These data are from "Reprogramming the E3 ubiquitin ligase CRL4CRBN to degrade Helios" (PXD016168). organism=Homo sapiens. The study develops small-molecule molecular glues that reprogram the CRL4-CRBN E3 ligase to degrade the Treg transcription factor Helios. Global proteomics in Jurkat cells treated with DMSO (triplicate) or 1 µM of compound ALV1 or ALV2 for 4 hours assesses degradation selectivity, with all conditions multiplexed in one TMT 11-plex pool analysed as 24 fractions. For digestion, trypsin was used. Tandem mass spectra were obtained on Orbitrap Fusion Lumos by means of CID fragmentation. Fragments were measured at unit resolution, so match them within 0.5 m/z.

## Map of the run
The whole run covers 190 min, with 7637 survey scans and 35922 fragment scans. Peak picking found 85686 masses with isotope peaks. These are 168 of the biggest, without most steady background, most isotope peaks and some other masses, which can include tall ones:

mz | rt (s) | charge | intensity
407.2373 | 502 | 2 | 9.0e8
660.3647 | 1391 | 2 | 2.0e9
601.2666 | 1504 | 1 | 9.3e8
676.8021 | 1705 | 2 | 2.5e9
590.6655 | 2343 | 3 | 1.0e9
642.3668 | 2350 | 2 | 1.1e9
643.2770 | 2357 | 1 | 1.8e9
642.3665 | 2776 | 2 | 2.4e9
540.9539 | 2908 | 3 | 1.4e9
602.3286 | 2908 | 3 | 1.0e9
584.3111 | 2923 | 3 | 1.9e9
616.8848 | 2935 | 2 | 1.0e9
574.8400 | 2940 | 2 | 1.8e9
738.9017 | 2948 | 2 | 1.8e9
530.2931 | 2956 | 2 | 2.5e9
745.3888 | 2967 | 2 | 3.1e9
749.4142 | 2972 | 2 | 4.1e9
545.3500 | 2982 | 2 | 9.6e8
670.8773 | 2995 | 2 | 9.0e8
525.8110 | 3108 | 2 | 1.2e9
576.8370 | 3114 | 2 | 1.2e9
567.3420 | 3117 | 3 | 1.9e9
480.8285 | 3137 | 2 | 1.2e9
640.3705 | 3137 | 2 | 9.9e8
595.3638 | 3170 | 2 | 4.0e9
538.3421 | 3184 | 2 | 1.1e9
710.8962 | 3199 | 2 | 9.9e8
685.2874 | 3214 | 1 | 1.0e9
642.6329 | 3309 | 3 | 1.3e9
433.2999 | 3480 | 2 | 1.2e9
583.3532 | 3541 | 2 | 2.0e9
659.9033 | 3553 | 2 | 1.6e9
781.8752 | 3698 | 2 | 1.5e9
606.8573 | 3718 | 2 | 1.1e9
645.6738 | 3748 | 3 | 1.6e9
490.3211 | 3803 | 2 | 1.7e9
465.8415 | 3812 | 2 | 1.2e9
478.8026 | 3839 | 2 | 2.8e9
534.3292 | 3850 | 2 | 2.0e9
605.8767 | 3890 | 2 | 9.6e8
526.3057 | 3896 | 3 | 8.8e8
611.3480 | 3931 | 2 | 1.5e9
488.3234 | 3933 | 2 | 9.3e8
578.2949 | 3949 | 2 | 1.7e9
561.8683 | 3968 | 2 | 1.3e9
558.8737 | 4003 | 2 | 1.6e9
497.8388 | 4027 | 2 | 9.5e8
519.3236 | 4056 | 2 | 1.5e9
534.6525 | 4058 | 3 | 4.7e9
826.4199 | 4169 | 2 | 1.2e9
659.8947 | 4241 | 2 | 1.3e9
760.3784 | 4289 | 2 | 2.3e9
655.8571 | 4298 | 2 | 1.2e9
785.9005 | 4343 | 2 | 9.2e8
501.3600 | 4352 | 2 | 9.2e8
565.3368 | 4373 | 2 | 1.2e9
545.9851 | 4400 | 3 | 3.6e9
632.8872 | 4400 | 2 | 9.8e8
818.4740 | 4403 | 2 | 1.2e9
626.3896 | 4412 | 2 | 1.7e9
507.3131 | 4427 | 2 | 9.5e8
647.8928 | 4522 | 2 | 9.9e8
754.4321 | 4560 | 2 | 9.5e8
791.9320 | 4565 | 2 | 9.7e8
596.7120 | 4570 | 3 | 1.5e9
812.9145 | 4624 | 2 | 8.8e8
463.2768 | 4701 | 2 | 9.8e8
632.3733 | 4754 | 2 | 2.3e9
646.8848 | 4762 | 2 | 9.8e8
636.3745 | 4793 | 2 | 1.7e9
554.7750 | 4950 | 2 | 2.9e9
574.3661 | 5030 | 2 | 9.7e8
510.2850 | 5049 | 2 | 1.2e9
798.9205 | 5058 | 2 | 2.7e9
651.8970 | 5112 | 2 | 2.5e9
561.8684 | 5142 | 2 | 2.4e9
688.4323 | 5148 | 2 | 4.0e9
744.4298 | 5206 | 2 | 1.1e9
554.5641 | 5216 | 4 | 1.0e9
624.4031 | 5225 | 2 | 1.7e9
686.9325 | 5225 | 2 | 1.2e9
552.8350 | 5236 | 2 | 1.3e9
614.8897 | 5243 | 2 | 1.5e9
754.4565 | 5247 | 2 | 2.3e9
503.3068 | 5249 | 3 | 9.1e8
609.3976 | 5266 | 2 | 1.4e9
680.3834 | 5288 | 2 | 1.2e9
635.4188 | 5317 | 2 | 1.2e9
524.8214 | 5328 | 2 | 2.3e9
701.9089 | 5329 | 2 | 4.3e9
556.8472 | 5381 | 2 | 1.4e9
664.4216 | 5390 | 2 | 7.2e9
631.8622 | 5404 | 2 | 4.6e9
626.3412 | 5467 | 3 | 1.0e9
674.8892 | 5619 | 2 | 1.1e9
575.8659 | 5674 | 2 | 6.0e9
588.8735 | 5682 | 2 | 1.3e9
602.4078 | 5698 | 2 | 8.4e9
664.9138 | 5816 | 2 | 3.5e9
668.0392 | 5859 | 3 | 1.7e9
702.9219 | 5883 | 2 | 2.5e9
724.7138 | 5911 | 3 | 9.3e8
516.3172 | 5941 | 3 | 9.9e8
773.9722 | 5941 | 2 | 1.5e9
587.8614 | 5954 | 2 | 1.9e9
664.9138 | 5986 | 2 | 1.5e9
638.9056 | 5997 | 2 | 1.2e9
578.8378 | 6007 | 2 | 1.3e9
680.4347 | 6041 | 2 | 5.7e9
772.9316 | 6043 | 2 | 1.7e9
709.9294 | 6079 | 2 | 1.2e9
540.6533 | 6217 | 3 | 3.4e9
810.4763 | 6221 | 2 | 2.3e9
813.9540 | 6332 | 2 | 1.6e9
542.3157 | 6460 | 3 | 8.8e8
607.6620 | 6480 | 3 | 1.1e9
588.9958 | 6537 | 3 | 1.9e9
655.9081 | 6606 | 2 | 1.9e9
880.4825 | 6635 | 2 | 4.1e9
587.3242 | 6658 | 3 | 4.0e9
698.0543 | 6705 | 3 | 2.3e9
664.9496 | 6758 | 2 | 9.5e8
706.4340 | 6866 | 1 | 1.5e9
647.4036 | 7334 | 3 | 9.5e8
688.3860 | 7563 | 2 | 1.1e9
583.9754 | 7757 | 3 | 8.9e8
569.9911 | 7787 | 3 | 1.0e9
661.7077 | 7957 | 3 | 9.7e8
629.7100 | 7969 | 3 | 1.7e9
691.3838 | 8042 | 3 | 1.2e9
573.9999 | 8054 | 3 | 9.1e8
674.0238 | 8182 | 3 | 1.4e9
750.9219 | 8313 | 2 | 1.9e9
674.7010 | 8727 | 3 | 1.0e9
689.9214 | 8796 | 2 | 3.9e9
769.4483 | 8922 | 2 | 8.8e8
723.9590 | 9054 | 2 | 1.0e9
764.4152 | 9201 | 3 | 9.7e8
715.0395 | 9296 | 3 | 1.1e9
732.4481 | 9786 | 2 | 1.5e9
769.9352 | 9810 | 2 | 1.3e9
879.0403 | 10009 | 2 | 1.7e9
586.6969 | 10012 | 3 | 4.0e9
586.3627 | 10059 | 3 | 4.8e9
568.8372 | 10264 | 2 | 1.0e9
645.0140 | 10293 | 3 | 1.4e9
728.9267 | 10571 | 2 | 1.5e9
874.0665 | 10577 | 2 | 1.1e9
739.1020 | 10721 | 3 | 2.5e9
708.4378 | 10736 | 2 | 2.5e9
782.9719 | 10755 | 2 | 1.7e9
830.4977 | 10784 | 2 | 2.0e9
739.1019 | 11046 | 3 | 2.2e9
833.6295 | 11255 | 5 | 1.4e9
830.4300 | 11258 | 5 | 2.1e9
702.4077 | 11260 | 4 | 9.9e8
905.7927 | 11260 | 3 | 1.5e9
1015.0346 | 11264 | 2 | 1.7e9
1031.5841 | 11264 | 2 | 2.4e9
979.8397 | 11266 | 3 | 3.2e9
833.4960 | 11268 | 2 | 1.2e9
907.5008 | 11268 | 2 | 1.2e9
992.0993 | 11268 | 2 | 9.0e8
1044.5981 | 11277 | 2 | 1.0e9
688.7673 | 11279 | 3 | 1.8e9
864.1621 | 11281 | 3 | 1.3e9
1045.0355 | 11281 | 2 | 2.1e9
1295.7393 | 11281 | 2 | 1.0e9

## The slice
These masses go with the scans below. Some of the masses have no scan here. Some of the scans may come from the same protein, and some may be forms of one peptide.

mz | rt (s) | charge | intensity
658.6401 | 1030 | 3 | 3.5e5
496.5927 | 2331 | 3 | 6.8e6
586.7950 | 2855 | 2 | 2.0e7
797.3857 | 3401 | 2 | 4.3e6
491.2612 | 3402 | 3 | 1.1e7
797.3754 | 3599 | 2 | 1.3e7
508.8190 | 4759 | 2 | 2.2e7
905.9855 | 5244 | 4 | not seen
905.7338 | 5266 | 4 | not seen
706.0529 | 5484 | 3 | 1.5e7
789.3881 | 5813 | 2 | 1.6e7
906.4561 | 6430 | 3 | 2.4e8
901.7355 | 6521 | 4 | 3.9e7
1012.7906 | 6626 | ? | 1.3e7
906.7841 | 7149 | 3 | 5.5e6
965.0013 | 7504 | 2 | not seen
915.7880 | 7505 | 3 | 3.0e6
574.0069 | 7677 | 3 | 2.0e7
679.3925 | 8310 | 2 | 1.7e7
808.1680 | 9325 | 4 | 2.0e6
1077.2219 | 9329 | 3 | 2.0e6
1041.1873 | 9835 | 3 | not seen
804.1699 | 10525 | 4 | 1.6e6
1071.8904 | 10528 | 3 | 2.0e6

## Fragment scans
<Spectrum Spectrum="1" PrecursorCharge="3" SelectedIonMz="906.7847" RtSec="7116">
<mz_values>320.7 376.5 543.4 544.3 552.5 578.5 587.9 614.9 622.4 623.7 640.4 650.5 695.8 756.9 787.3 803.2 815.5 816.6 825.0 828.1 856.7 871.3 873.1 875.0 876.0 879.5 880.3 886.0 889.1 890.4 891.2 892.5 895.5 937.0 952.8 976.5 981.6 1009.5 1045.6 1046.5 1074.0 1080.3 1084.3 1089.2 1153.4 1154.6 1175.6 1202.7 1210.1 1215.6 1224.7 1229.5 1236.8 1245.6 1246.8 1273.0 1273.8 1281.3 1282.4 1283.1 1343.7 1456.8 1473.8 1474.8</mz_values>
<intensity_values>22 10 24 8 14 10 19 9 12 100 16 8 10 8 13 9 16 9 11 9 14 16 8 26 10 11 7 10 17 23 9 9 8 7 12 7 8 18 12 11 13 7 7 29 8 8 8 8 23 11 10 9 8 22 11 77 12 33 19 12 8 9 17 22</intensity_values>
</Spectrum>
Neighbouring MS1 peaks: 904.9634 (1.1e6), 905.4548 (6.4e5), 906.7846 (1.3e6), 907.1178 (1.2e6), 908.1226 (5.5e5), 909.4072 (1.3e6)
Ion assignments:
543.4,y(4)
640.4,y(5) +P
320.7,y(5)++
952.8,y(17)++
1045.6,y(19)++ +GQ(deam)
1089.2,y(20)++ +S
1153.4,y(21)++ +Q
1210.1,y(22)++ +L
815.5,b(6)
623.7,b(11)++
1273.0,b(22)++
622.4,y(5)-H2O
981.6,y(8)-H2O
1343.7,y(11)-NH3
828.1,y(15)-H2O++
1245.6,y(10) or b(11)
1456.8,y(12)-NH3 or b(13)-NH3
1473.8,y(12) or b(13)
544.3,y(4) M+1
816.6,b(6) M+1
Hits:
- (tmt)-ALQSGQ(deam)C(cam)AGAALDVFTEEPPRDR (85%)
- (tmt)-ALQ(deam)SGQC(cam)AGAALDVFTEEPPRDR (5%)

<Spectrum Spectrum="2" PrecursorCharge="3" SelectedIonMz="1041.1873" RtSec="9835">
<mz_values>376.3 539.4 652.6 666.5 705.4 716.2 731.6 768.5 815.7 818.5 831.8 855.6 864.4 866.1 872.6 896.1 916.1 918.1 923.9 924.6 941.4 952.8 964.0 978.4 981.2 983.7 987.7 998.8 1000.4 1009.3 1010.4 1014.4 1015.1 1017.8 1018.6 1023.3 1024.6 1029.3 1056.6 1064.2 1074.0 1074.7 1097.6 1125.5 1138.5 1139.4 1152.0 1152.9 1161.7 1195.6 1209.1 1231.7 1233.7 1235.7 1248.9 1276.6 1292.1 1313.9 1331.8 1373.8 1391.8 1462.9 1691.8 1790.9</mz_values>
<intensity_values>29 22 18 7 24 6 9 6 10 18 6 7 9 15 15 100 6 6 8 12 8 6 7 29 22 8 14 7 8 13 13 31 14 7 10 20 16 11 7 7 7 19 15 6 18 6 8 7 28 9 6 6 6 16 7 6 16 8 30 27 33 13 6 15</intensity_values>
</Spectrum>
Ion assignments:
376.3,y(1) +K(tmt)
539.4,y(2) +Y
652.6,y(3) +L
815.7,y(4) +Y
872.6,y(5) +G
987.7,y(6) +D
1074.7,y(7) +S
1161.7,y(8) +S
1331.8,y(10) +GL
666.5,y(10)++
716.2,y(11)++ +V
866.1,y(14)++ +ADN
964.0,y(16)++ +PV
1209.1,y(20)++
705.4,b(5)
818.5,b(6) +L
1138.5,b(8) +C(cam)C(cam)
1195.6,b(9) +G
1391.8,b(11) +PV
1462.9,b(12) +A
1691.8,b(14) +DN
1790.9,b(15) +V
896.1,b(15)++
924.6,b(16)++ +G
981.2,b(17)++ +L
1024.6,b(18)++ +S
1125.5,b(20)++ +SD
1235.7,b(22)++ +GY
1292.1,b(23)++ +L
855.6,y(5)-NH3
1056.6,y(7)-H2O
983.7,y(17)-H2O++
1373.8,b(11)-H2O or b(24)++
1139.4,b(8) M+1
Hits:
- (tmt)-AM(ox)SAVLC(cam)C(cam)GPVADNVGLSSDGYLYK(tmt) (99%)

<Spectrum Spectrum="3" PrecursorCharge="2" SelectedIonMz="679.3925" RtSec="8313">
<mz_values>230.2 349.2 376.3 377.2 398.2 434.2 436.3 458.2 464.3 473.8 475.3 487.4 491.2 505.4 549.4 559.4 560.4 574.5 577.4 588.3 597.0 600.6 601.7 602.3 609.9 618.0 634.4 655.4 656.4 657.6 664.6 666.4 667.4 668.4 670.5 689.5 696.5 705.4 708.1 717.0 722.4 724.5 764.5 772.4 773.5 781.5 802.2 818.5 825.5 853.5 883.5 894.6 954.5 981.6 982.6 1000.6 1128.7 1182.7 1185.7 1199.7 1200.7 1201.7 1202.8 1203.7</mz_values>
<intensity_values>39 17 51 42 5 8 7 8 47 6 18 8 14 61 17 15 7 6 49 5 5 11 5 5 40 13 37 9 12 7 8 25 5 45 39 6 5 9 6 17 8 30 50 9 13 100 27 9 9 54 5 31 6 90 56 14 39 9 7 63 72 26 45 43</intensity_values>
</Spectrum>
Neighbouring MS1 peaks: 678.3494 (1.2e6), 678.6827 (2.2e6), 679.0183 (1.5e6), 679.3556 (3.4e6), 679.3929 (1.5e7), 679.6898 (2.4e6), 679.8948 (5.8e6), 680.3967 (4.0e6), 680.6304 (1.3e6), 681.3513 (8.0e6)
Ion assignments:
376.3,y(1) +K(tmt)
505.4,y(2) +E
634.4,y(3) +E
781.5,y(4) +F
894.6,y(5) +I
981.6,y(6) +S
491.2,y(6)++
464.3,b(2) +(tmt)-FS
577.4,b(3) +I
724.5,b(4) +F
853.5,b(5) +E
487.4,y(2)-H2O
559.4,b(3)-H2O
349.2,a(1)
436.3,a(2)
549.4,a(3)
696.5,a(4)
825.5,a(5)
954.5,a(6)
670.5,precursor-H2O++
Hits:
- (tmt)-FSIFEEK(tmt) (99%)

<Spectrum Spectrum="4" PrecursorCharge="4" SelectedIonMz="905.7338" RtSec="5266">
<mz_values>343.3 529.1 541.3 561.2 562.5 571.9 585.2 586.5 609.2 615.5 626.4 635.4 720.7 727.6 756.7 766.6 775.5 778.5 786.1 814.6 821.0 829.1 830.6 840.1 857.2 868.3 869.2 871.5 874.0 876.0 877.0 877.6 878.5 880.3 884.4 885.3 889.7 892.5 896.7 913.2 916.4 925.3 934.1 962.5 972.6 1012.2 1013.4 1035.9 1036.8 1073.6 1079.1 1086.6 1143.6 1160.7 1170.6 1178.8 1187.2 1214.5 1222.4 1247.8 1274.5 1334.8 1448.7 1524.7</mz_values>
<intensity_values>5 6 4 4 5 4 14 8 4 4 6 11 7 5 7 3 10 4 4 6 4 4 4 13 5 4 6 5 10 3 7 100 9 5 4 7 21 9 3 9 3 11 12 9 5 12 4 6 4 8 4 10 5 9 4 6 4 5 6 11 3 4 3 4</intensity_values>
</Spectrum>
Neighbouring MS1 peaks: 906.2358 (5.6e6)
Ion assignments:
586.5,y(3) +PIK(tmt)
635.4,y(7)++
778.5,y(10)++ +DGN
829.1,y(11)++ +T
877.6,y(12)++ +P
913.2,y(13)++ +A
962.5,y(14)++ +V
1086.6,y(16)++ +TM(ox)
1187.2,y(18)++ +SN
343.3,b(1) +(tmt)-I
626.4,b(4) +PSV
727.6,b(5) +T
814.6,b(6) +S
871.5,b(7) +G
972.6,b(8) +T
1073.6,b(9) +T
1160.7,b(10) +S
1247.8,b(11) +S
1334.8,b(12) +S
1448.7,b(13) +N
775.5,b(14)++ +T
934.1,b(17)++ +M(ox)VA
766.6,b(14)-H2O++
840.1,b(15)-H2O++
889.7,b(16)-H2O++
925.3,b(17)-H2O++
Hits:
- (tmt)-IPSVTSGTTSSSNTM(ox)VAPTDGNPDNK(tmt)PIK(tmt) (99%)

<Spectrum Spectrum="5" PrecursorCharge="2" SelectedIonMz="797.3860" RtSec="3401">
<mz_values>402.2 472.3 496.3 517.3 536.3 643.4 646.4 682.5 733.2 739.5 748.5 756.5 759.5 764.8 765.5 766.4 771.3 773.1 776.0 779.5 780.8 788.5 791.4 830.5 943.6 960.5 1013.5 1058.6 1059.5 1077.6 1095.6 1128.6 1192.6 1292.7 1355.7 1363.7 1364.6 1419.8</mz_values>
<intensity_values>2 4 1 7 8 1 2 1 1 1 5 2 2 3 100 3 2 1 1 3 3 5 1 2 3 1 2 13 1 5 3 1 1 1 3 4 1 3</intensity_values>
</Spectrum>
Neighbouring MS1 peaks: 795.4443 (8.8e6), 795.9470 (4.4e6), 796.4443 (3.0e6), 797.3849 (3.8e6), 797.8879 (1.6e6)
Ion assignments:
536.3,y(4)
1077.6,y(9)
517.3,b(3) +(tmt)-GDD
646.4,b(4) +E
759.5,b(5) +L
830.5,b(6) +A
943.6,b(7) +I
1058.6,b(8) +D
1419.8,b(11) +VM(ox)D
788.5,precursor-H2O++
1059.5,b(8) M+1
Hits:
- (tmt)-GDDELAIDVM(ox)DR (99%)

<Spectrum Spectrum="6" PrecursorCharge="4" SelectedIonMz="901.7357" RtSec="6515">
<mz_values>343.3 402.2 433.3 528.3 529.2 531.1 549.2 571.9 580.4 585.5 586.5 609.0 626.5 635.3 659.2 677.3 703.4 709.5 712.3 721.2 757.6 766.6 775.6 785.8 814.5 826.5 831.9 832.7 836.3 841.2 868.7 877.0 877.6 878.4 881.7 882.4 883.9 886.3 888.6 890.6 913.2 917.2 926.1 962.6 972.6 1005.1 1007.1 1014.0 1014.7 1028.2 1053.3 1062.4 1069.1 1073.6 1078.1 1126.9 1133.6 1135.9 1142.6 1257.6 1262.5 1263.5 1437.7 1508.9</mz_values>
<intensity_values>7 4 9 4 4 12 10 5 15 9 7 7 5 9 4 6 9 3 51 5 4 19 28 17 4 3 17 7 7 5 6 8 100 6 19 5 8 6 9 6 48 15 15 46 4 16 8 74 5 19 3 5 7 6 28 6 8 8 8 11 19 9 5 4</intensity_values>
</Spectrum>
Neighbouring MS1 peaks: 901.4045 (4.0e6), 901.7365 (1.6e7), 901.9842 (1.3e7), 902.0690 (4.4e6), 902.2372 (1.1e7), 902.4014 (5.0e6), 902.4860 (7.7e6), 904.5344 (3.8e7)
Compared with scan 4, this peptide measures about 15.99 Da lighter. Shared peaks include that scan's b(6), b(8), b(9), b(14)++, y(7)++, y(12)++, y(13)++ and y(14)++. Shifted by that mass, divided by the ion's charge: scan 4's b(17)++ to 926.1.
Ion assignments:
635.3,y(7)++
721.2,y(9)++ +GN
877.6,y(12)++ +PTD
913.2,y(13)++ +A
962.6,y(14)++ +V
1028.2,y(15)++ +M
1135.9,y(17)++ +NT
757.6,y(17)+++
343.3,b(1) +(tmt)-I
626.5,b(4) +PSV
814.5,b(6) +TS
972.6,b(8) +GT
1073.6,b(9) +T
775.6,b(14)++
841.2,b(15)++ +M
890.6,b(16)++ +V
926.1,b(17)++ +A
709.5,b(5)-H2O
1142.6,b(10)-H2O
766.6,b(14)-H2O++
831.9,b(15)-H2O++
881.7,b(16)-H2O++
917.2,b(17)-H2O++
1257.6,y(20)-NH3++ or y(20)-H2O++
Hits:
- (tmt)-IPSVTSGTTSSSNTMVAPTDGNPDNK(tmt)PIK(tmt) (99%)

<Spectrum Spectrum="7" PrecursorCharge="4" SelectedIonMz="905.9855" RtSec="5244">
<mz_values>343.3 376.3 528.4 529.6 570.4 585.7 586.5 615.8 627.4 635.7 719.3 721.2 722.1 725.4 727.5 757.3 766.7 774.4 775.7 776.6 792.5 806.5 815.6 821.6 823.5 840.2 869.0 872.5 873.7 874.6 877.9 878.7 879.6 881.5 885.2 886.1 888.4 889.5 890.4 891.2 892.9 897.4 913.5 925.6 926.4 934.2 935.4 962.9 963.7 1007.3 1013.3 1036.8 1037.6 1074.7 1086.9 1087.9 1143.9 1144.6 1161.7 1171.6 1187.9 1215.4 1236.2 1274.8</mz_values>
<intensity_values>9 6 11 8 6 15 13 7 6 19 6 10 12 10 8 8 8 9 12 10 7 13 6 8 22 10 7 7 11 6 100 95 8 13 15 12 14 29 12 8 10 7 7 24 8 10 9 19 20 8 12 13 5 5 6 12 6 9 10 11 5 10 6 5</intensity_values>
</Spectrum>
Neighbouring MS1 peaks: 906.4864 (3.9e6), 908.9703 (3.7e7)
Ion assignments:
376.3,y(1) +K(tmt)
529.6,y(5)++
635.7,y(7)++ +PD
721.2,y(9)++ +GN
962.9,y(14)++
1086.9,y(16)++ +TM(ox)
1143.9,y(17)++ +N
343.3,b(1) +(tmt)-I
727.5,b(5)
775.7,b(14)++
934.2,b(17)++ +M(ox)VA
766.7,b(14)-H2O++
840.2,b(15)-H2O++
889.5,b(16)-H2O++
877.9,y(12)++ or y(21)-H2O+++
Hits:
- (tmt)-IPSVTSGTTSSSNTM(ox)VAPTDGNPDNK(tmt)PIK(tmt) via the M+1 peak (55%)
- (tmt)-IPSVTSGTTSSSNTM(ox)VAPTDGN(deam)PDNK(tmt)PIK(tmt) (15%)
- (tmt)-IPSVTSGTTSSSNTM(ox)VAPTDGNPDN(deam)K(tmt)PIK(tmt) (15%)

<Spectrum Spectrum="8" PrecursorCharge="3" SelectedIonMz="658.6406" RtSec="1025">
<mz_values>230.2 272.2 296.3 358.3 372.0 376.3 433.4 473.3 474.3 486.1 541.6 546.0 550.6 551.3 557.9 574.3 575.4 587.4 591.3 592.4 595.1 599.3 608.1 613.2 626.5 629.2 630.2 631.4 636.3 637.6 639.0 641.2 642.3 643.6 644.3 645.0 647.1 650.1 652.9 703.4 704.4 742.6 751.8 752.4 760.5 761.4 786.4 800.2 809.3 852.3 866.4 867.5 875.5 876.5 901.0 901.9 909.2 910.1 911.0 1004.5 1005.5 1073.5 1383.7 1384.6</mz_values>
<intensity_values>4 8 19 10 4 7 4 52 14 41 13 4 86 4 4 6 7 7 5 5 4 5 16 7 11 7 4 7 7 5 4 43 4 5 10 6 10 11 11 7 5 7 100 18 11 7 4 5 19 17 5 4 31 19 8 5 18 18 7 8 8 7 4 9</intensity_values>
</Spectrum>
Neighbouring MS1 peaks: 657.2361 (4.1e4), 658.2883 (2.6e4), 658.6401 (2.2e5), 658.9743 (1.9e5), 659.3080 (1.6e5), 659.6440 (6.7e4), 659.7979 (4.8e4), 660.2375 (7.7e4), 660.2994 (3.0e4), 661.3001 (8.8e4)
Ion assignments:
272.2,y(2) +PR
591.3,y(4) +YR
296.3,y(4)++
486.1,y(7)++ +SYE
550.6,y(8)++ +E
608.1,y(9)++ +D
751.8,y(12)++ +GTE
809.3,y(13)++ +N(deam)
358.3,b(1) +(tmt)-Q
473.3,b(2) +N(deam)
631.4,b(4) +GT
760.5,b(5) +E
875.5,b(6) +D
1004.5,b(7) +E
1383.7,b(10) +SYE
852.3,b(12)++ +YR
574.3,y(4)-NH3
703.4,y(5)-NH3
866.4,y(6)-NH3
541.6,y(8)-H2O++
1073.5,b(8)-H2O
652.9,precursor-H2O+++
474.3,b(2) M+1
876.5,b(6) M+1
Hits:
- (tmt)-QN(deam)GTEDESYEYRPR (98%)

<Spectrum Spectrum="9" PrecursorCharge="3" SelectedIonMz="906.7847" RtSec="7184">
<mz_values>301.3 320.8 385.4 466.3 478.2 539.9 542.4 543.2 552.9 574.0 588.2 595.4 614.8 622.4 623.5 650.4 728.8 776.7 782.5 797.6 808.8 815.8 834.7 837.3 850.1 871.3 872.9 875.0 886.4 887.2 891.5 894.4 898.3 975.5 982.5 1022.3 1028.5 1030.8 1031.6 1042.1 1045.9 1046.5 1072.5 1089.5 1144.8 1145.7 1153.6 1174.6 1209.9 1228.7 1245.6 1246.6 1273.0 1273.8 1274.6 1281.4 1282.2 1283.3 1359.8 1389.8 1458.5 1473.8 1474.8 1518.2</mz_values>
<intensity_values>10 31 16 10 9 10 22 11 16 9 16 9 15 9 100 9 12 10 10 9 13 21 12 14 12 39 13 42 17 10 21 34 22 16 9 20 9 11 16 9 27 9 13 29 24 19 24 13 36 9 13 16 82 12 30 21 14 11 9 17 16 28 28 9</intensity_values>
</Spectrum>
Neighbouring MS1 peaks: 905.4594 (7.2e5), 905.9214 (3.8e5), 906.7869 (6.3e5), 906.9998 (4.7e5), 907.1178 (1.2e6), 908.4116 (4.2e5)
The same precursor as scan 1. The peaks in common include that scan's b(11)++, b(22)++, y(5)++ and y(22)++.
Ion assignments:
320.8,y(5)++
385.4,y(6)++ +E
574.0,y(9)++ +FTE
808.8,y(14)++
1209.9,y(22)++
301.3,b(1) +(tmt)-A
542.4,b(3) +LQ
1046.5,b(8)
1174.6,b(10) +GA
623.5,b(11)++ +A
1273.0,b(22)++
622.4,y(5)-H2O
982.5,y(8)-NH3
1028.5,b(8)-H2O
975.5,b(7) or b(17)++
1245.6,y(10) or b(11)
1473.8,y(12) or b(13)
Hits:
- (tmt)-ALQSGQ(deam)C(cam)AGAALDVFTEEPPRDR (90%)

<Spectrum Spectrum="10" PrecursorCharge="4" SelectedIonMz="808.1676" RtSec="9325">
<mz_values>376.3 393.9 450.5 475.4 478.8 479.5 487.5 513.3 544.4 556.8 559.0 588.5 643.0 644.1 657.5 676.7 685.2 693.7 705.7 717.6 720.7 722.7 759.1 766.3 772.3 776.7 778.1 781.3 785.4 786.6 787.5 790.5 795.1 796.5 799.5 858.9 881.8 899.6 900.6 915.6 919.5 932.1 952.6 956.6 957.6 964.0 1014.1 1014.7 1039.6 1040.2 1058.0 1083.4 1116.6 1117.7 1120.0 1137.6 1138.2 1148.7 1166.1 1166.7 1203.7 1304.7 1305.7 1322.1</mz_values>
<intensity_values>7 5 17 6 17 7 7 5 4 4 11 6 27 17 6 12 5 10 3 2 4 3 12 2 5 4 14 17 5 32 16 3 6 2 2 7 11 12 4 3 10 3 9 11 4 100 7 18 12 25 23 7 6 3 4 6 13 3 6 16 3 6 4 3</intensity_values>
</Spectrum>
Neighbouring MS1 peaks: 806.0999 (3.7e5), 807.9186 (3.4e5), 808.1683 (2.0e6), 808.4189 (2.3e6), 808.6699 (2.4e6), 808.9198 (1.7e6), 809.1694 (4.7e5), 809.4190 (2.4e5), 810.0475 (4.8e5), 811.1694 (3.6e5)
Ion assignments:
376.3,y(1) +K(tmt)
475.4,y(2) +V
588.5,y(3) +L
717.6,y(4) +E
964.0,y(15)++
643.0,y(15)+++
1014.1,y(16)++ +T
676.7,y(16)+++
1058.0,y(17)++ +S
1137.6,y(18)++ +C(cam)
759.1,y(18)+++
778.1,y(19)+++ +G
544.4,b(4)
657.5,b(5) +I
786.6,b(6) +E
899.6,b(7) +L
450.5,b(7)++
956.6,b(8) +G
478.8,b(8)++
1116.6,b(9) +C(cam)
559.0,b(9)++
1203.7,b(10) +S
1304.7,b(11) +T
787.5,b(6) M+1
900.6,b(7) M+1
957.6,b(8) M+1
1117.7,b(9) M+1
1305.7,b(11) M+1
Hits:
- (tmt)-AGADIELGC(cam)STPLM(ox)EASQEGHLELVK(tmt) (99%)

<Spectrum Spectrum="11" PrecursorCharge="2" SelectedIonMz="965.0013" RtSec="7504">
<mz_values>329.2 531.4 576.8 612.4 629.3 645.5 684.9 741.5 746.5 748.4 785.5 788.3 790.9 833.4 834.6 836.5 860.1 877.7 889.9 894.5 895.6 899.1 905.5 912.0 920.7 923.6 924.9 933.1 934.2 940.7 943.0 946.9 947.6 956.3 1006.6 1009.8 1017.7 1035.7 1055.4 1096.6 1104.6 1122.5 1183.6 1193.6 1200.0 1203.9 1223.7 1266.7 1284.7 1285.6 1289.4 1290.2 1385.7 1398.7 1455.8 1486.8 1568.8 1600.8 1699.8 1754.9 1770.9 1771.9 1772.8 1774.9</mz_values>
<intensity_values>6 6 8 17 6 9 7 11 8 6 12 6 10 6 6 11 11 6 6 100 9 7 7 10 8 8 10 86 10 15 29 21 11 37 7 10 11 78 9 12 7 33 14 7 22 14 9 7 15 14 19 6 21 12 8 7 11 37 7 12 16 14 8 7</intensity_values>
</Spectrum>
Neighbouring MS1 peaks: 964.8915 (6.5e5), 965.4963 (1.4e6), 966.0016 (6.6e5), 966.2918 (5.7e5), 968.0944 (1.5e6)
Ion assignments:
531.4,y(4)
894.5,y(7) +SYI
1096.6,y(9) +SD
1183.6,y(10) +S
1284.7,y(11) +T
1385.7,y(12) +T
1486.8,y(13) +T
1600.8,y(14) +N
329.2,b(1) +(tmt)-V
645.5,b(4) +NTT
746.5,b(5) +T
833.4,b(6) +S
1035.7,b(8) +SD
1122.5,b(9) +S
1398.7,b(11) +YI
1455.8,b(12) +G
1568.8,b(13) +L
1754.9,b(14) +W
1266.7,y(11)-H2O
1104.6,b(9)-H2O
956.3,precursor-H2O++
895.6,y(7) M+1
Hits:
- (tmt)-VNTTTSSDSYIGLWR (99%)

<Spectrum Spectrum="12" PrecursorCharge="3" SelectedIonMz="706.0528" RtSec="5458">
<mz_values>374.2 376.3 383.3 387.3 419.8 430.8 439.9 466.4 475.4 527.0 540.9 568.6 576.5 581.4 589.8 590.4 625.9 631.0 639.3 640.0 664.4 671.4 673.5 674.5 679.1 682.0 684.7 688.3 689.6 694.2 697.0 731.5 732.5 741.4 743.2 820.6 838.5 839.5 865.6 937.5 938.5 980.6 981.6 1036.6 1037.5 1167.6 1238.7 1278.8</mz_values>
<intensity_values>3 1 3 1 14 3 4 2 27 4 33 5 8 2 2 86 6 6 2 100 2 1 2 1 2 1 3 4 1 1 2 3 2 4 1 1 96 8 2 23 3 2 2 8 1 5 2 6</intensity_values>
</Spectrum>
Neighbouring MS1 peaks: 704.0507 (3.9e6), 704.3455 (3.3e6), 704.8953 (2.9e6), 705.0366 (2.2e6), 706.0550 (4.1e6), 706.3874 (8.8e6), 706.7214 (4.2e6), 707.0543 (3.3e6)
Ion assignments:
741.4,y(6)
838.5,y(7) +P
419.8,y(7)++
937.5,y(8) +V
1036.6,y(9) +V
1167.6,y(10) +M
1238.7,y(11) +A
383.3,b(5)++
439.9,b(6)++ +L
475.4,b(7)++ +A
540.9,b(8)++ +M
590.4,b(9)++ +V
1278.8,b(10) +V
640.0,b(10)++
688.3,b(11)++ +P
581.4,b(9)-H2O++
631.0,b(10)-H2O++
839.5,y(7) M+1
938.5,y(8) M+1
1037.5,y(9) M+1
Hits:
- (tmt)-VPTHTLAMVVPPQEPDR (99%)

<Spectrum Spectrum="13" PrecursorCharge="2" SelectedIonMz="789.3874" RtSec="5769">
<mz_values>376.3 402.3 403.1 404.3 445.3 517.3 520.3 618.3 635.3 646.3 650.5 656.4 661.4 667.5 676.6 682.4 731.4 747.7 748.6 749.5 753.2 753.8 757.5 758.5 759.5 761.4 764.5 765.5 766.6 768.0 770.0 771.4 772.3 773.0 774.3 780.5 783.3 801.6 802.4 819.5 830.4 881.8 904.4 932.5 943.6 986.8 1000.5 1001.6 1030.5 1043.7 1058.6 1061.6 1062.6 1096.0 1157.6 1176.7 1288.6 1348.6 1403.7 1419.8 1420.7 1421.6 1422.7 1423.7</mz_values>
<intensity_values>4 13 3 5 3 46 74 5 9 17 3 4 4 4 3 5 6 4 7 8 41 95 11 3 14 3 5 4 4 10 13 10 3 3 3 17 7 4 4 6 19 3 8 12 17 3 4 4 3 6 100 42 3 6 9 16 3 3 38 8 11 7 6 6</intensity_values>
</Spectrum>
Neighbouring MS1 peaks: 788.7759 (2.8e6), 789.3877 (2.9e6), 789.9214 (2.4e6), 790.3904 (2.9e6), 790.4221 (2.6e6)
Relative to scan 5, this peptide measures about 16.00 Da lighter. The peaks in common include scan 5's b(3), b(4), b(5), b(6), b(7) and b(8). Moved by the same mass: scan 5's b(11) to 1403.7, y(4) to 520.3, y(9) to 1061.6.
Ion assignments:
520.3,y(4)
635.3,y(5) +D
819.5,y(7) +AI
932.5,y(8) +L
1061.6,y(9) +E
1176.7,y(10) +D
402.3,b(2) +(tmt)-GD
517.3,b(3) +D
646.3,b(4) +E
759.5,b(5) +L
830.4,b(6) +A
943.6,b(7) +I
1058.6,b(8) +D
1157.6,b(9) +V
1288.6,b(10) +M
1403.7,b(11) +D
404.3,y(3)-NH3
780.5,precursor-H2O++
1062.6,y(9) M+1
Hits:
- (tmt)-GDDELAIDVMDR (99%)

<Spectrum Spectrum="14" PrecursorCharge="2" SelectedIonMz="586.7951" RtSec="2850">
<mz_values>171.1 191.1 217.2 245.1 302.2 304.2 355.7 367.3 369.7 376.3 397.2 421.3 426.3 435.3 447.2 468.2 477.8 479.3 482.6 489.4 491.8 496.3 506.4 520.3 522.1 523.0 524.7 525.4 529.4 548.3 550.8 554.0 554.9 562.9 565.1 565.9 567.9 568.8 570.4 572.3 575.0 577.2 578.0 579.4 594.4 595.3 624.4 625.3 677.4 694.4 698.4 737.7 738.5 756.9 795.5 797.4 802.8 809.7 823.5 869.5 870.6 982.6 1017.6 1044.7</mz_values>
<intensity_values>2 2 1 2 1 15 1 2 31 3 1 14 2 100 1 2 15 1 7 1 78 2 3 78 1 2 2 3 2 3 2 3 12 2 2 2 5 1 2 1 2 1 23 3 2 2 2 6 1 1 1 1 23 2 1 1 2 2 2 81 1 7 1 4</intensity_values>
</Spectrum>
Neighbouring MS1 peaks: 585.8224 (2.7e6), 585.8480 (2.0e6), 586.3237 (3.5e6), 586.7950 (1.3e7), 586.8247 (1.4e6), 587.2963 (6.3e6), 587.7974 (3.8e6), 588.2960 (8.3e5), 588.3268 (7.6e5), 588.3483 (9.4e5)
Ion assignments:
304.2,y(3) +LGD
435.3,y(4) +M
548.3,y(5) +L
496.3,b(2) +(tmt)-HE
625.3,b(3) +E
738.5,b(4) +L
369.7,b(4)++
869.5,b(5) +M
982.6,b(6) +L
491.8,b(6)++
520.3,b(7)++ +G
578.0,precursor-H2O++
870.6,b(5) M+1
Hits:
- (tmt)-HEELMLGD (99%)

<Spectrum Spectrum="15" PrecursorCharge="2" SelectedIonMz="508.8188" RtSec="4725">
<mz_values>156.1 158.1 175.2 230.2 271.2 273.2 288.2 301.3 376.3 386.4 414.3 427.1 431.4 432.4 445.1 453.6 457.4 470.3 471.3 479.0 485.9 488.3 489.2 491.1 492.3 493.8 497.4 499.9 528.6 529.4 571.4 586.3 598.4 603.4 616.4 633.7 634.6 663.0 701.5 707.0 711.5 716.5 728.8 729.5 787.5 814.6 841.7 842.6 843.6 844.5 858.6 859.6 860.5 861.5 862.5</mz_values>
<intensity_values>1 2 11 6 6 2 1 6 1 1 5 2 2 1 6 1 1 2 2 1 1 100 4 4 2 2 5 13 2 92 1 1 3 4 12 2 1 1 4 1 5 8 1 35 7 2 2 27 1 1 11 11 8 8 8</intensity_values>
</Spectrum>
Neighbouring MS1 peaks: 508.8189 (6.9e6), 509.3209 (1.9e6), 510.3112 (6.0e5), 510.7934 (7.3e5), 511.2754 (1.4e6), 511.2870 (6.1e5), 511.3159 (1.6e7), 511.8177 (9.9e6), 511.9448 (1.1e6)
Ion assignments:
175.2,y(1) +R
488.3,y(4) +SIL
603.4,y(5) +D
716.5,y(6) +L
301.3,b(1) +(tmt)-A
414.3,b(2) +L
529.4,b(3) +D
616.4,b(4) +S
729.5,b(5) +I
842.6,b(6) +L
271.2,y(2)-NH3
598.4,b(4)-H2O
711.5,b(5)-H2O
701.5,a(5)
814.6,a(6)
499.9,precursor-H2O++
489.2,y(4) M+1
843.6,b(6) M+1
Hits:
- (tmt)-ALDSILR (65%)
- (tmt)-ALDSIIR (25%)
- (tmt)-AIDSILR (5%)
- (tmt)-ALDSLIR (5%)

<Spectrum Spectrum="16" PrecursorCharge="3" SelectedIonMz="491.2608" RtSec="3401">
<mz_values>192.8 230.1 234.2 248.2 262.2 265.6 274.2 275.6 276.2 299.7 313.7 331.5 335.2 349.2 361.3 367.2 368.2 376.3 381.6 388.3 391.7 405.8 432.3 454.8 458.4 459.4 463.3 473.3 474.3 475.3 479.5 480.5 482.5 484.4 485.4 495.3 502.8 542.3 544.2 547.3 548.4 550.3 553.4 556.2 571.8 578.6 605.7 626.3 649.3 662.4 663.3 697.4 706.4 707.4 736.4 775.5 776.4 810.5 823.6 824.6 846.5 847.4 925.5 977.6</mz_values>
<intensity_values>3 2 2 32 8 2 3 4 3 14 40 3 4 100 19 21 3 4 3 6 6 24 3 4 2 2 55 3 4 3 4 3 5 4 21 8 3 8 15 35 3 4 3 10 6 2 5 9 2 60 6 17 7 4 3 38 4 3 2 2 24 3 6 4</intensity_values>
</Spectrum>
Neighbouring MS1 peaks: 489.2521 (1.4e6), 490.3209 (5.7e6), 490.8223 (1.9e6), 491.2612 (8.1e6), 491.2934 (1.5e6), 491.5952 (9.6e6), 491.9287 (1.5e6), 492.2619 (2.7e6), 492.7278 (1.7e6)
Ion assignments:
262.2,y(2) +SR
361.3,y(3) +V
547.3,y(4) +W
662.4,y(5) +D
775.5,y(6) +L
388.3,y(6)++
846.5,y(7) +A
977.6,y(8) +M
553.4,y(9)++ +Q
367.2,b(1) +(tmt)-H
495.3,b(2) +Q
248.2,b(2)++
626.3,b(3) +M
313.7,b(3)++
697.4,b(4) +A
349.2,b(4)++
810.5,b(5) +L
405.8,b(5)++
925.5,b(6) +D
463.3,b(6)++
556.2,b(7)++ +W
544.2,y(9)-H2O++
485.4,precursor-H2O+++
368.2,b(1) M+1
548.4,y(4) M+1
663.3,y(5) M+1
776.4,y(6) M+1
847.4,y(7) M+1
Hits:
- (tmt)-HQMALDWVSR (99%)

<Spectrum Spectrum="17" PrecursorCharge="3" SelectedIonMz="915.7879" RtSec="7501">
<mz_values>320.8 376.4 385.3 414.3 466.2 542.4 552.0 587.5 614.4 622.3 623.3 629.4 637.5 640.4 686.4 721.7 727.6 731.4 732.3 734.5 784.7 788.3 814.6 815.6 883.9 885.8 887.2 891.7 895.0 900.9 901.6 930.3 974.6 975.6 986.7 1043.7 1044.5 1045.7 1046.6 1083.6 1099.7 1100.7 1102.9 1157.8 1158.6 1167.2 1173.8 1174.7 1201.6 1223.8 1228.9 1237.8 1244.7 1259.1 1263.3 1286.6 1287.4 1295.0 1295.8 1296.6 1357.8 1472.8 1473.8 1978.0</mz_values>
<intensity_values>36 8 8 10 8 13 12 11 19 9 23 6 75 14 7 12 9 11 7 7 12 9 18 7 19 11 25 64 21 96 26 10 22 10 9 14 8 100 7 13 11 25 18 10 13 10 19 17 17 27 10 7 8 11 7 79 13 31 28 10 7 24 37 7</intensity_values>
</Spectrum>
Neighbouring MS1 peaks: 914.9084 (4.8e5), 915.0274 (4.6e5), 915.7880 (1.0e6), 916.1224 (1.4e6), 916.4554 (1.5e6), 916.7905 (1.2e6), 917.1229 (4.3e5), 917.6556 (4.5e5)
Compared with scan 1, the neutral mass is about 27.01 Da heavier. Recurring here: that scan's b(11)++, y(5) and y(5)++. Shifted by that mass, divided by the ion's charge: that scan's y(20)++ to 1102.9.
Ion assignments:
640.4,y(5)
320.8,y(5)++
385.3,y(6)++ +E
1174.7,y(9) +FT(fo)E
637.5,y(10)++ +V
1102.9,y(20)++
414.3,b(2) +(tmt)-AL
542.4,b(3) +Q
629.4,b(4) +S
814.6,b(6) +GQ
974.6,b(7) +C(cam)
1045.7,b(8) +A
552.0,b(9)++ +G
1173.8,b(10) +A
587.5,b(10)++
1244.7,b(11) +A
623.3,b(11)++
1357.8,b(12) +L
1472.8,b(13) +D
1228.9,b(21)++
1157.8,y(21)-H2O++ or y(9)-NH3
815.6,b(6) M+1
975.6,b(7) M+1
1046.6,b(8) M+1
Hits:
- (tmt)-ALQSGQC(cam)AGAALDVFT(fo)EEPPRDR (85%)

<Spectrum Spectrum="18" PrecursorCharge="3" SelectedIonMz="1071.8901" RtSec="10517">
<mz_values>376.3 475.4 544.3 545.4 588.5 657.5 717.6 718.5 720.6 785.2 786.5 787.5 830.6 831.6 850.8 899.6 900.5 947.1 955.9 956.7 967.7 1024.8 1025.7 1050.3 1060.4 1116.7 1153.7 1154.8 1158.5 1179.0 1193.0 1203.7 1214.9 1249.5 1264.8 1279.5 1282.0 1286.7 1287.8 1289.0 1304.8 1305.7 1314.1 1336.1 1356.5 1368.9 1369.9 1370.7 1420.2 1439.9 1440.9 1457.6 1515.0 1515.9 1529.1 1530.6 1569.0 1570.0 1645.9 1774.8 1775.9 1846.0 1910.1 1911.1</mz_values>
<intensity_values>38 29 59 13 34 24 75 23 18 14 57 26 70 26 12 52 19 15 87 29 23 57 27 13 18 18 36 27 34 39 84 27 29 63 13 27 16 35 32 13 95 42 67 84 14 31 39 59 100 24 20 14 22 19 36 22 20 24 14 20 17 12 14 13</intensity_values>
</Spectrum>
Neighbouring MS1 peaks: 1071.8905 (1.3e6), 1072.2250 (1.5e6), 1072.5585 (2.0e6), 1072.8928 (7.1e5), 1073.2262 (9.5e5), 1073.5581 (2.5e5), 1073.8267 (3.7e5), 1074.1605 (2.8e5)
Against scan 10, the neutral mass is about 15.99 Da lighter. Shared peaks include scan 10's b(8), b(9), b(10), b(11), y(1), y(2), y(3) and y(4). Shifted by that mass, divided by the ion's charge: that scan's y(15)++ to 955.9.
Ion assignments:
376.3,y(1) +K(tmt)
475.4,y(2) +V
588.5,y(3) +L
717.6,y(4) +E
830.6,y(5) +L
967.7,y(6) +H
1024.8,y(7) +G
1153.7,y(8) +E
1282.0,y(9) +Q
1368.9,y(10) +S
1439.9,y(11) +A
720.6,y(11)++
1569.0,y(12) +E
785.2,y(12)++
850.8,y(13)++ +M
1910.1,y(15) +PL
955.9,y(15)++
1158.5,y(19)++
1214.9,y(20)++ +L
1279.5,y(21)++ +E
1336.1,y(22)++ +I
1457.6,y(25)++ +GAD
544.3,b(4)
657.5,b(5) +I
786.5,b(6) +E
899.6,b(7) +L
956.7,b(8) +G
1116.7,b(9) +C(cam)
1203.7,b(10) +S
1304.8,b(11) +T
1515.0,b(13) +PL
1645.9,b(14) +M
1774.8,b(15) +E
1846.0,b(16) +A
1193.0,b(21)++
1249.5,b(22)++ +L
1314.1,b(23)++ +E
1420.2,b(25)++ +LV
1264.8,y(9)-NH3
1286.7,b(11)-H2O
545.4,b(4) M+1
718.5,y(4) M+1
787.5,b(6) M+1
831.6,y(5) M+1
900.5,b(7) M+1
1025.7,y(7) M+1
1154.8,y(8) M+1
1287.8,b(11)-H2O M+1
1305.7,b(11) M+1
1440.9,y(11) M+1
1515.9,b(13) M+1
1570.0,y(12) M+1
1775.9,b(15) M+1
1911.1,y(15) M+1
Hits:
- (tmt)-AGADIELGC(cam)STPLMEASQEGHLELVK(tmt) (99%)

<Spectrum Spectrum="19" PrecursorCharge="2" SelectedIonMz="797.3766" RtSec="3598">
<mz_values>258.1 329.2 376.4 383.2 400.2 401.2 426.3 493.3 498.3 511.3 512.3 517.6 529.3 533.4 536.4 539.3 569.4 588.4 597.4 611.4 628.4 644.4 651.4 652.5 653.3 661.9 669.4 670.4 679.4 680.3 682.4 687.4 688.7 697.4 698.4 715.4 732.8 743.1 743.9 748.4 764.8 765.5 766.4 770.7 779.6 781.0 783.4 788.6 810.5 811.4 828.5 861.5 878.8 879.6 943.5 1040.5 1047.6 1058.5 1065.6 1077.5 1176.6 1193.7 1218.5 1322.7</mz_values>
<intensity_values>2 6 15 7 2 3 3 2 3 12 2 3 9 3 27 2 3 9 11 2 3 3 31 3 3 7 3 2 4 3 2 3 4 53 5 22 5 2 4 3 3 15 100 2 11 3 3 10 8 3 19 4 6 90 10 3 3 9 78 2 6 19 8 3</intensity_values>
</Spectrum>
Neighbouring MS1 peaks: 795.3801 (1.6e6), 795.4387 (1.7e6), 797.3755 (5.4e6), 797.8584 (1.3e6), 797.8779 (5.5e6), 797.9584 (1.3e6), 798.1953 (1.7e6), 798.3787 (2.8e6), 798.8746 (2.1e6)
Ion assignments:
376.4,y(1) +K(tmt)
536.4,y(2) +C(cam)
651.4,y(3) +D
766.4,y(4) +D
879.6,y(5) +L
1065.6,y(6) +W
533.4,y(6)++
1193.7,y(7) +Q
597.4,y(7)++
1322.7,y(8) +E
661.9,y(8)++
697.4,y(9)++ +A
401.2,b(4)
529.3,b(5) +Q
715.4,b(6) +W
828.5,b(7) +L
943.5,b(8) +D
1058.5,b(9) +D
1218.5,b(10) +C(cam)
748.4,y(4)-H2O
861.5,y(5)-H2O
1047.6,y(6)-H2O
1176.6,y(7)-NH3
588.4,y(7)-H2O++
383.2,b(4)-H2O
511.3,b(5)-H2O
810.5,b(7)-H2O
1040.5,b(9)-H2O
687.4,a(6)
788.6,precursor-H2O++
652.5,y(3) M+1
Hits:
- EAAEQWLDDC(cam)K(tmt) (99%)

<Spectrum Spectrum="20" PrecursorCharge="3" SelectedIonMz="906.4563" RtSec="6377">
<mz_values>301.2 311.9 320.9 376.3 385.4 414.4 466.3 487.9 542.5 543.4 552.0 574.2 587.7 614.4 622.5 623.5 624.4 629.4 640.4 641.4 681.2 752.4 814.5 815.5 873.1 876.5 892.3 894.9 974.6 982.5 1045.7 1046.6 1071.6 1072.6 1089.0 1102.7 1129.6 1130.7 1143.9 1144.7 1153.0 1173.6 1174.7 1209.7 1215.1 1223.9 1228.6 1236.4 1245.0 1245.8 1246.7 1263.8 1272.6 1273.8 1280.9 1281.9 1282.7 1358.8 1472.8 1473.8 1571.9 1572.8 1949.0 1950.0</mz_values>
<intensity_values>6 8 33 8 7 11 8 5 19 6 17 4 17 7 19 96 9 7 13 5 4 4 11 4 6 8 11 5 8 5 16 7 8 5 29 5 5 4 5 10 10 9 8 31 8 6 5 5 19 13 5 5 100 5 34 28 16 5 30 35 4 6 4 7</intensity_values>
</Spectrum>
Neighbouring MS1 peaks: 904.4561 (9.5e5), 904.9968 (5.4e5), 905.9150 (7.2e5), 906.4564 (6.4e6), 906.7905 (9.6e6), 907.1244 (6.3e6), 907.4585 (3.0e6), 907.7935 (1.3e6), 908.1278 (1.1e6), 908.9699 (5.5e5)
Relative to scan 1, this peptide measures about 0.99 Da lighter. Shared peaks include that scan's y(5), y(5)++, y(20)++ and y(21)++.
Ion assignments:
640.4,y(5)
320.9,y(5)++
385.4,y(6)++ +E
1473.8,y(12)
1089.0,y(20)++
1153.0,y(21)++ +Q
301.2,b(1) +(tmt)-A
414.4,b(2) +L
542.5,b(3) +Q
629.4,b(4) +S
814.5,b(6) +GQ
974.6,b(7) +C(cam)
1102.7,b(9) +AG
552.0,b(9)++
1173.6,b(10) +A
587.7,b(10)++
1472.8,b(13) +ALD
1571.9,b(14) +V
1949.0,b(17) +FTE
752.4,y(6)-NH3
982.5,y(8)-NH3
1129.6,y(9)-NH3
1228.6,y(10)-NH3
641.4,y(5) M+1
815.5,b(6) M+1
1130.7,y(9)-NH3 M+1
1174.7,b(10) M+1
Hits:
- (tmt)-ALQSGQC(cam)AGAALDVFTEEPPRDR (99%)

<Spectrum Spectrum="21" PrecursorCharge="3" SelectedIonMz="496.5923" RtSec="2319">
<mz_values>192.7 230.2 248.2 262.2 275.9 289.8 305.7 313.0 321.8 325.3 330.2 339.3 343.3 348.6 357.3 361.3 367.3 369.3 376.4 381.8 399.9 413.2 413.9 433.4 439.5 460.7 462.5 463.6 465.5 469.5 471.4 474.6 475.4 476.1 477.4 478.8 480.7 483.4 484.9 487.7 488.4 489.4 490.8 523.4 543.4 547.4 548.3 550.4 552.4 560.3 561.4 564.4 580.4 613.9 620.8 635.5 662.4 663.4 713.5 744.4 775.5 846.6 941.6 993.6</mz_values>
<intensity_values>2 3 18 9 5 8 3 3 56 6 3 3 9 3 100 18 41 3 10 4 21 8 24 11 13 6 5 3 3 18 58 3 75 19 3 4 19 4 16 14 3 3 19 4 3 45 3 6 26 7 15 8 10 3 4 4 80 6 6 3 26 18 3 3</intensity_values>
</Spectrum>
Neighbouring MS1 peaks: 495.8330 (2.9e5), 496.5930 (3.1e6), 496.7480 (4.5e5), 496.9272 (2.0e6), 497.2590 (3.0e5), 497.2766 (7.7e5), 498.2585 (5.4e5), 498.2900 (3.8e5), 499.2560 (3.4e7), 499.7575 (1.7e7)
Compared with scan 16, the neutral mass is about 15.99 Da heavier. Shared peaks include scan 16's b(1), b(2)++, y(2), y(3), y(4), y(5), y(6) and y(7). Shifted by that mass, divided by the ion's charge: that scan's b(3)++ to 321.8, b(4) to 713.5, b(4)++ to 357.3, b(5)++ to 413.9, b(6) to 941.6.
Ion assignments:
262.2,y(2) +SR
361.3,y(3) +V
547.4,y(4) +W
662.4,y(5) +D
775.5,y(6) +L
846.6,y(7) +A
993.6,y(8) +M(ox)
561.4,y(9)++ +Q
367.3,b(1) +(tmt)-H
248.2,b(2)++ +Q
321.8,b(3)++ +M(ox)
713.5,b(4) +A
357.3,b(4)++
413.9,b(5)++ +L
941.6,b(6) +D
471.4,b(6)++
564.4,b(7)++ +W
613.9,b(8)++ +V
343.3,y(3)-H2O
552.4,y(9)-H2O++
339.3,a(1)
490.8,precursor-H2O+++
548.3,y(4) M+1
663.4,y(5) M+1
Hits:
- (tmt)-HQM(ox)ALDWVSR (99%)

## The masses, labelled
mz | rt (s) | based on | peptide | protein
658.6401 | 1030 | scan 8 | (tmt)-QN(deam)GTEDESYEYRPR | FRYL
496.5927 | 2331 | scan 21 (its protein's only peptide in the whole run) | (tmt)-HQM(ox)ALDWVSR | LIX1L (rests on one peptide)
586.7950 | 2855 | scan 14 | (tmt)-HEELMLGD | EPRS1
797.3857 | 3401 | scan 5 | (tmt)-GDDELAIDVM(ox)DR | FRYL
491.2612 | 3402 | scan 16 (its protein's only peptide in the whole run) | (tmt)-HQMALDWVSR | LIX1L (rests on one peptide)
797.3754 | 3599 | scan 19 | EAAEQWLDDC(cam)K(tmt) | FRYL
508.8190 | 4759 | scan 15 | (tmt)-ALDSILR (I or L uncertain) | FRYL (or a close relative)
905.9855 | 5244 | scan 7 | (tmt)-IPSVTSGTTSSSNTM(ox)VAPTDGNPDNK(tmt)PIK(tmt) via the M+1 peak (uncertain) | FRYL
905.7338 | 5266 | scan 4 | (tmt)-IPSVTSGTTSSSNTM(ox)VAPTDGNPDNK(tmt)PIK(tmt) | FRYL
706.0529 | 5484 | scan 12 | (tmt)-VPTHTLAMVVPPQEPDR | ANKHD1
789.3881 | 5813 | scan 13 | (tmt)-GDDELAIDVMDR | FRYL
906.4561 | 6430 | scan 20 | (tmt)-ALQSGQC(cam)AGAALDVFTEEPPRDR | PHGDH
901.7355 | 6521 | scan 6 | (tmt)-IPSVTSGTTSSSNTMVAPTDGNPDNK(tmt)PIK(tmt) | FRYL
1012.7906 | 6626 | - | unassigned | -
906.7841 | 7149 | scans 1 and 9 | (tmt)-ALQSGQ(deam)C(cam)AGAALDVFTEEPPRDR | PHGDH
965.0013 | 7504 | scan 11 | (tmt)-VNTTTSSDSYIGLWR | FRYL
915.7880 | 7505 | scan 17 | (tmt)-ALQSGQC(cam)AGAALDVFT(fo)EEPPRDR | PHGDH
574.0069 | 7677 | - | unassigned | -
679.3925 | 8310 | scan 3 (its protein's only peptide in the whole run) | (tmt)-FSIFEEK(tmt) | RWDD2B (rests on one peptide)
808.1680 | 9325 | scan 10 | (tmt)-AGADIELGC(cam)STPLM(ox)EASQEGHLELVK(tmt) | ANKHD1
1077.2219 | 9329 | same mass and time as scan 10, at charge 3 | (tmt)-AGADIELGC(cam)STPLM(ox)EASQEGHLELVK(tmt) | ANKHD1
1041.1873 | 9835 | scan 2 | (tmt)-AM(ox)SAVLC(cam)C(cam)GPVADNVGLSSDGYLYK(tmt) | FRYL
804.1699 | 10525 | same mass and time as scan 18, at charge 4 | (tmt)-AGADIELGC(cam)STPLMEASQEGHLELVK(tmt) | ANKHD1
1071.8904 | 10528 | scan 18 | (tmt)-AGADIELGC(cam)STPLMEASQEGHLELVK(tmt) | ANKHD1

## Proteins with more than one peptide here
- Scans 2, 4, 5, 6, 7, 8, 11, 13, 15 and 19: 7 peptides of Protein furry homolog-like (FRYL, O94915). These scans cover residues 85-98, 514-520, 725-736, 851-865, 1111-1135, 1473-1501 and 2794-2804 of its 3013 residues. 1 of the peptides could also come from a close relative.
- Scans 10, 12 and 18: 2 peptides of Ankyrin repeat and KH domain-containing protein 1 (ANKHD1, Q8IWZ3). These scans cover residues 527-552 and 718-734 of its 2542 residues.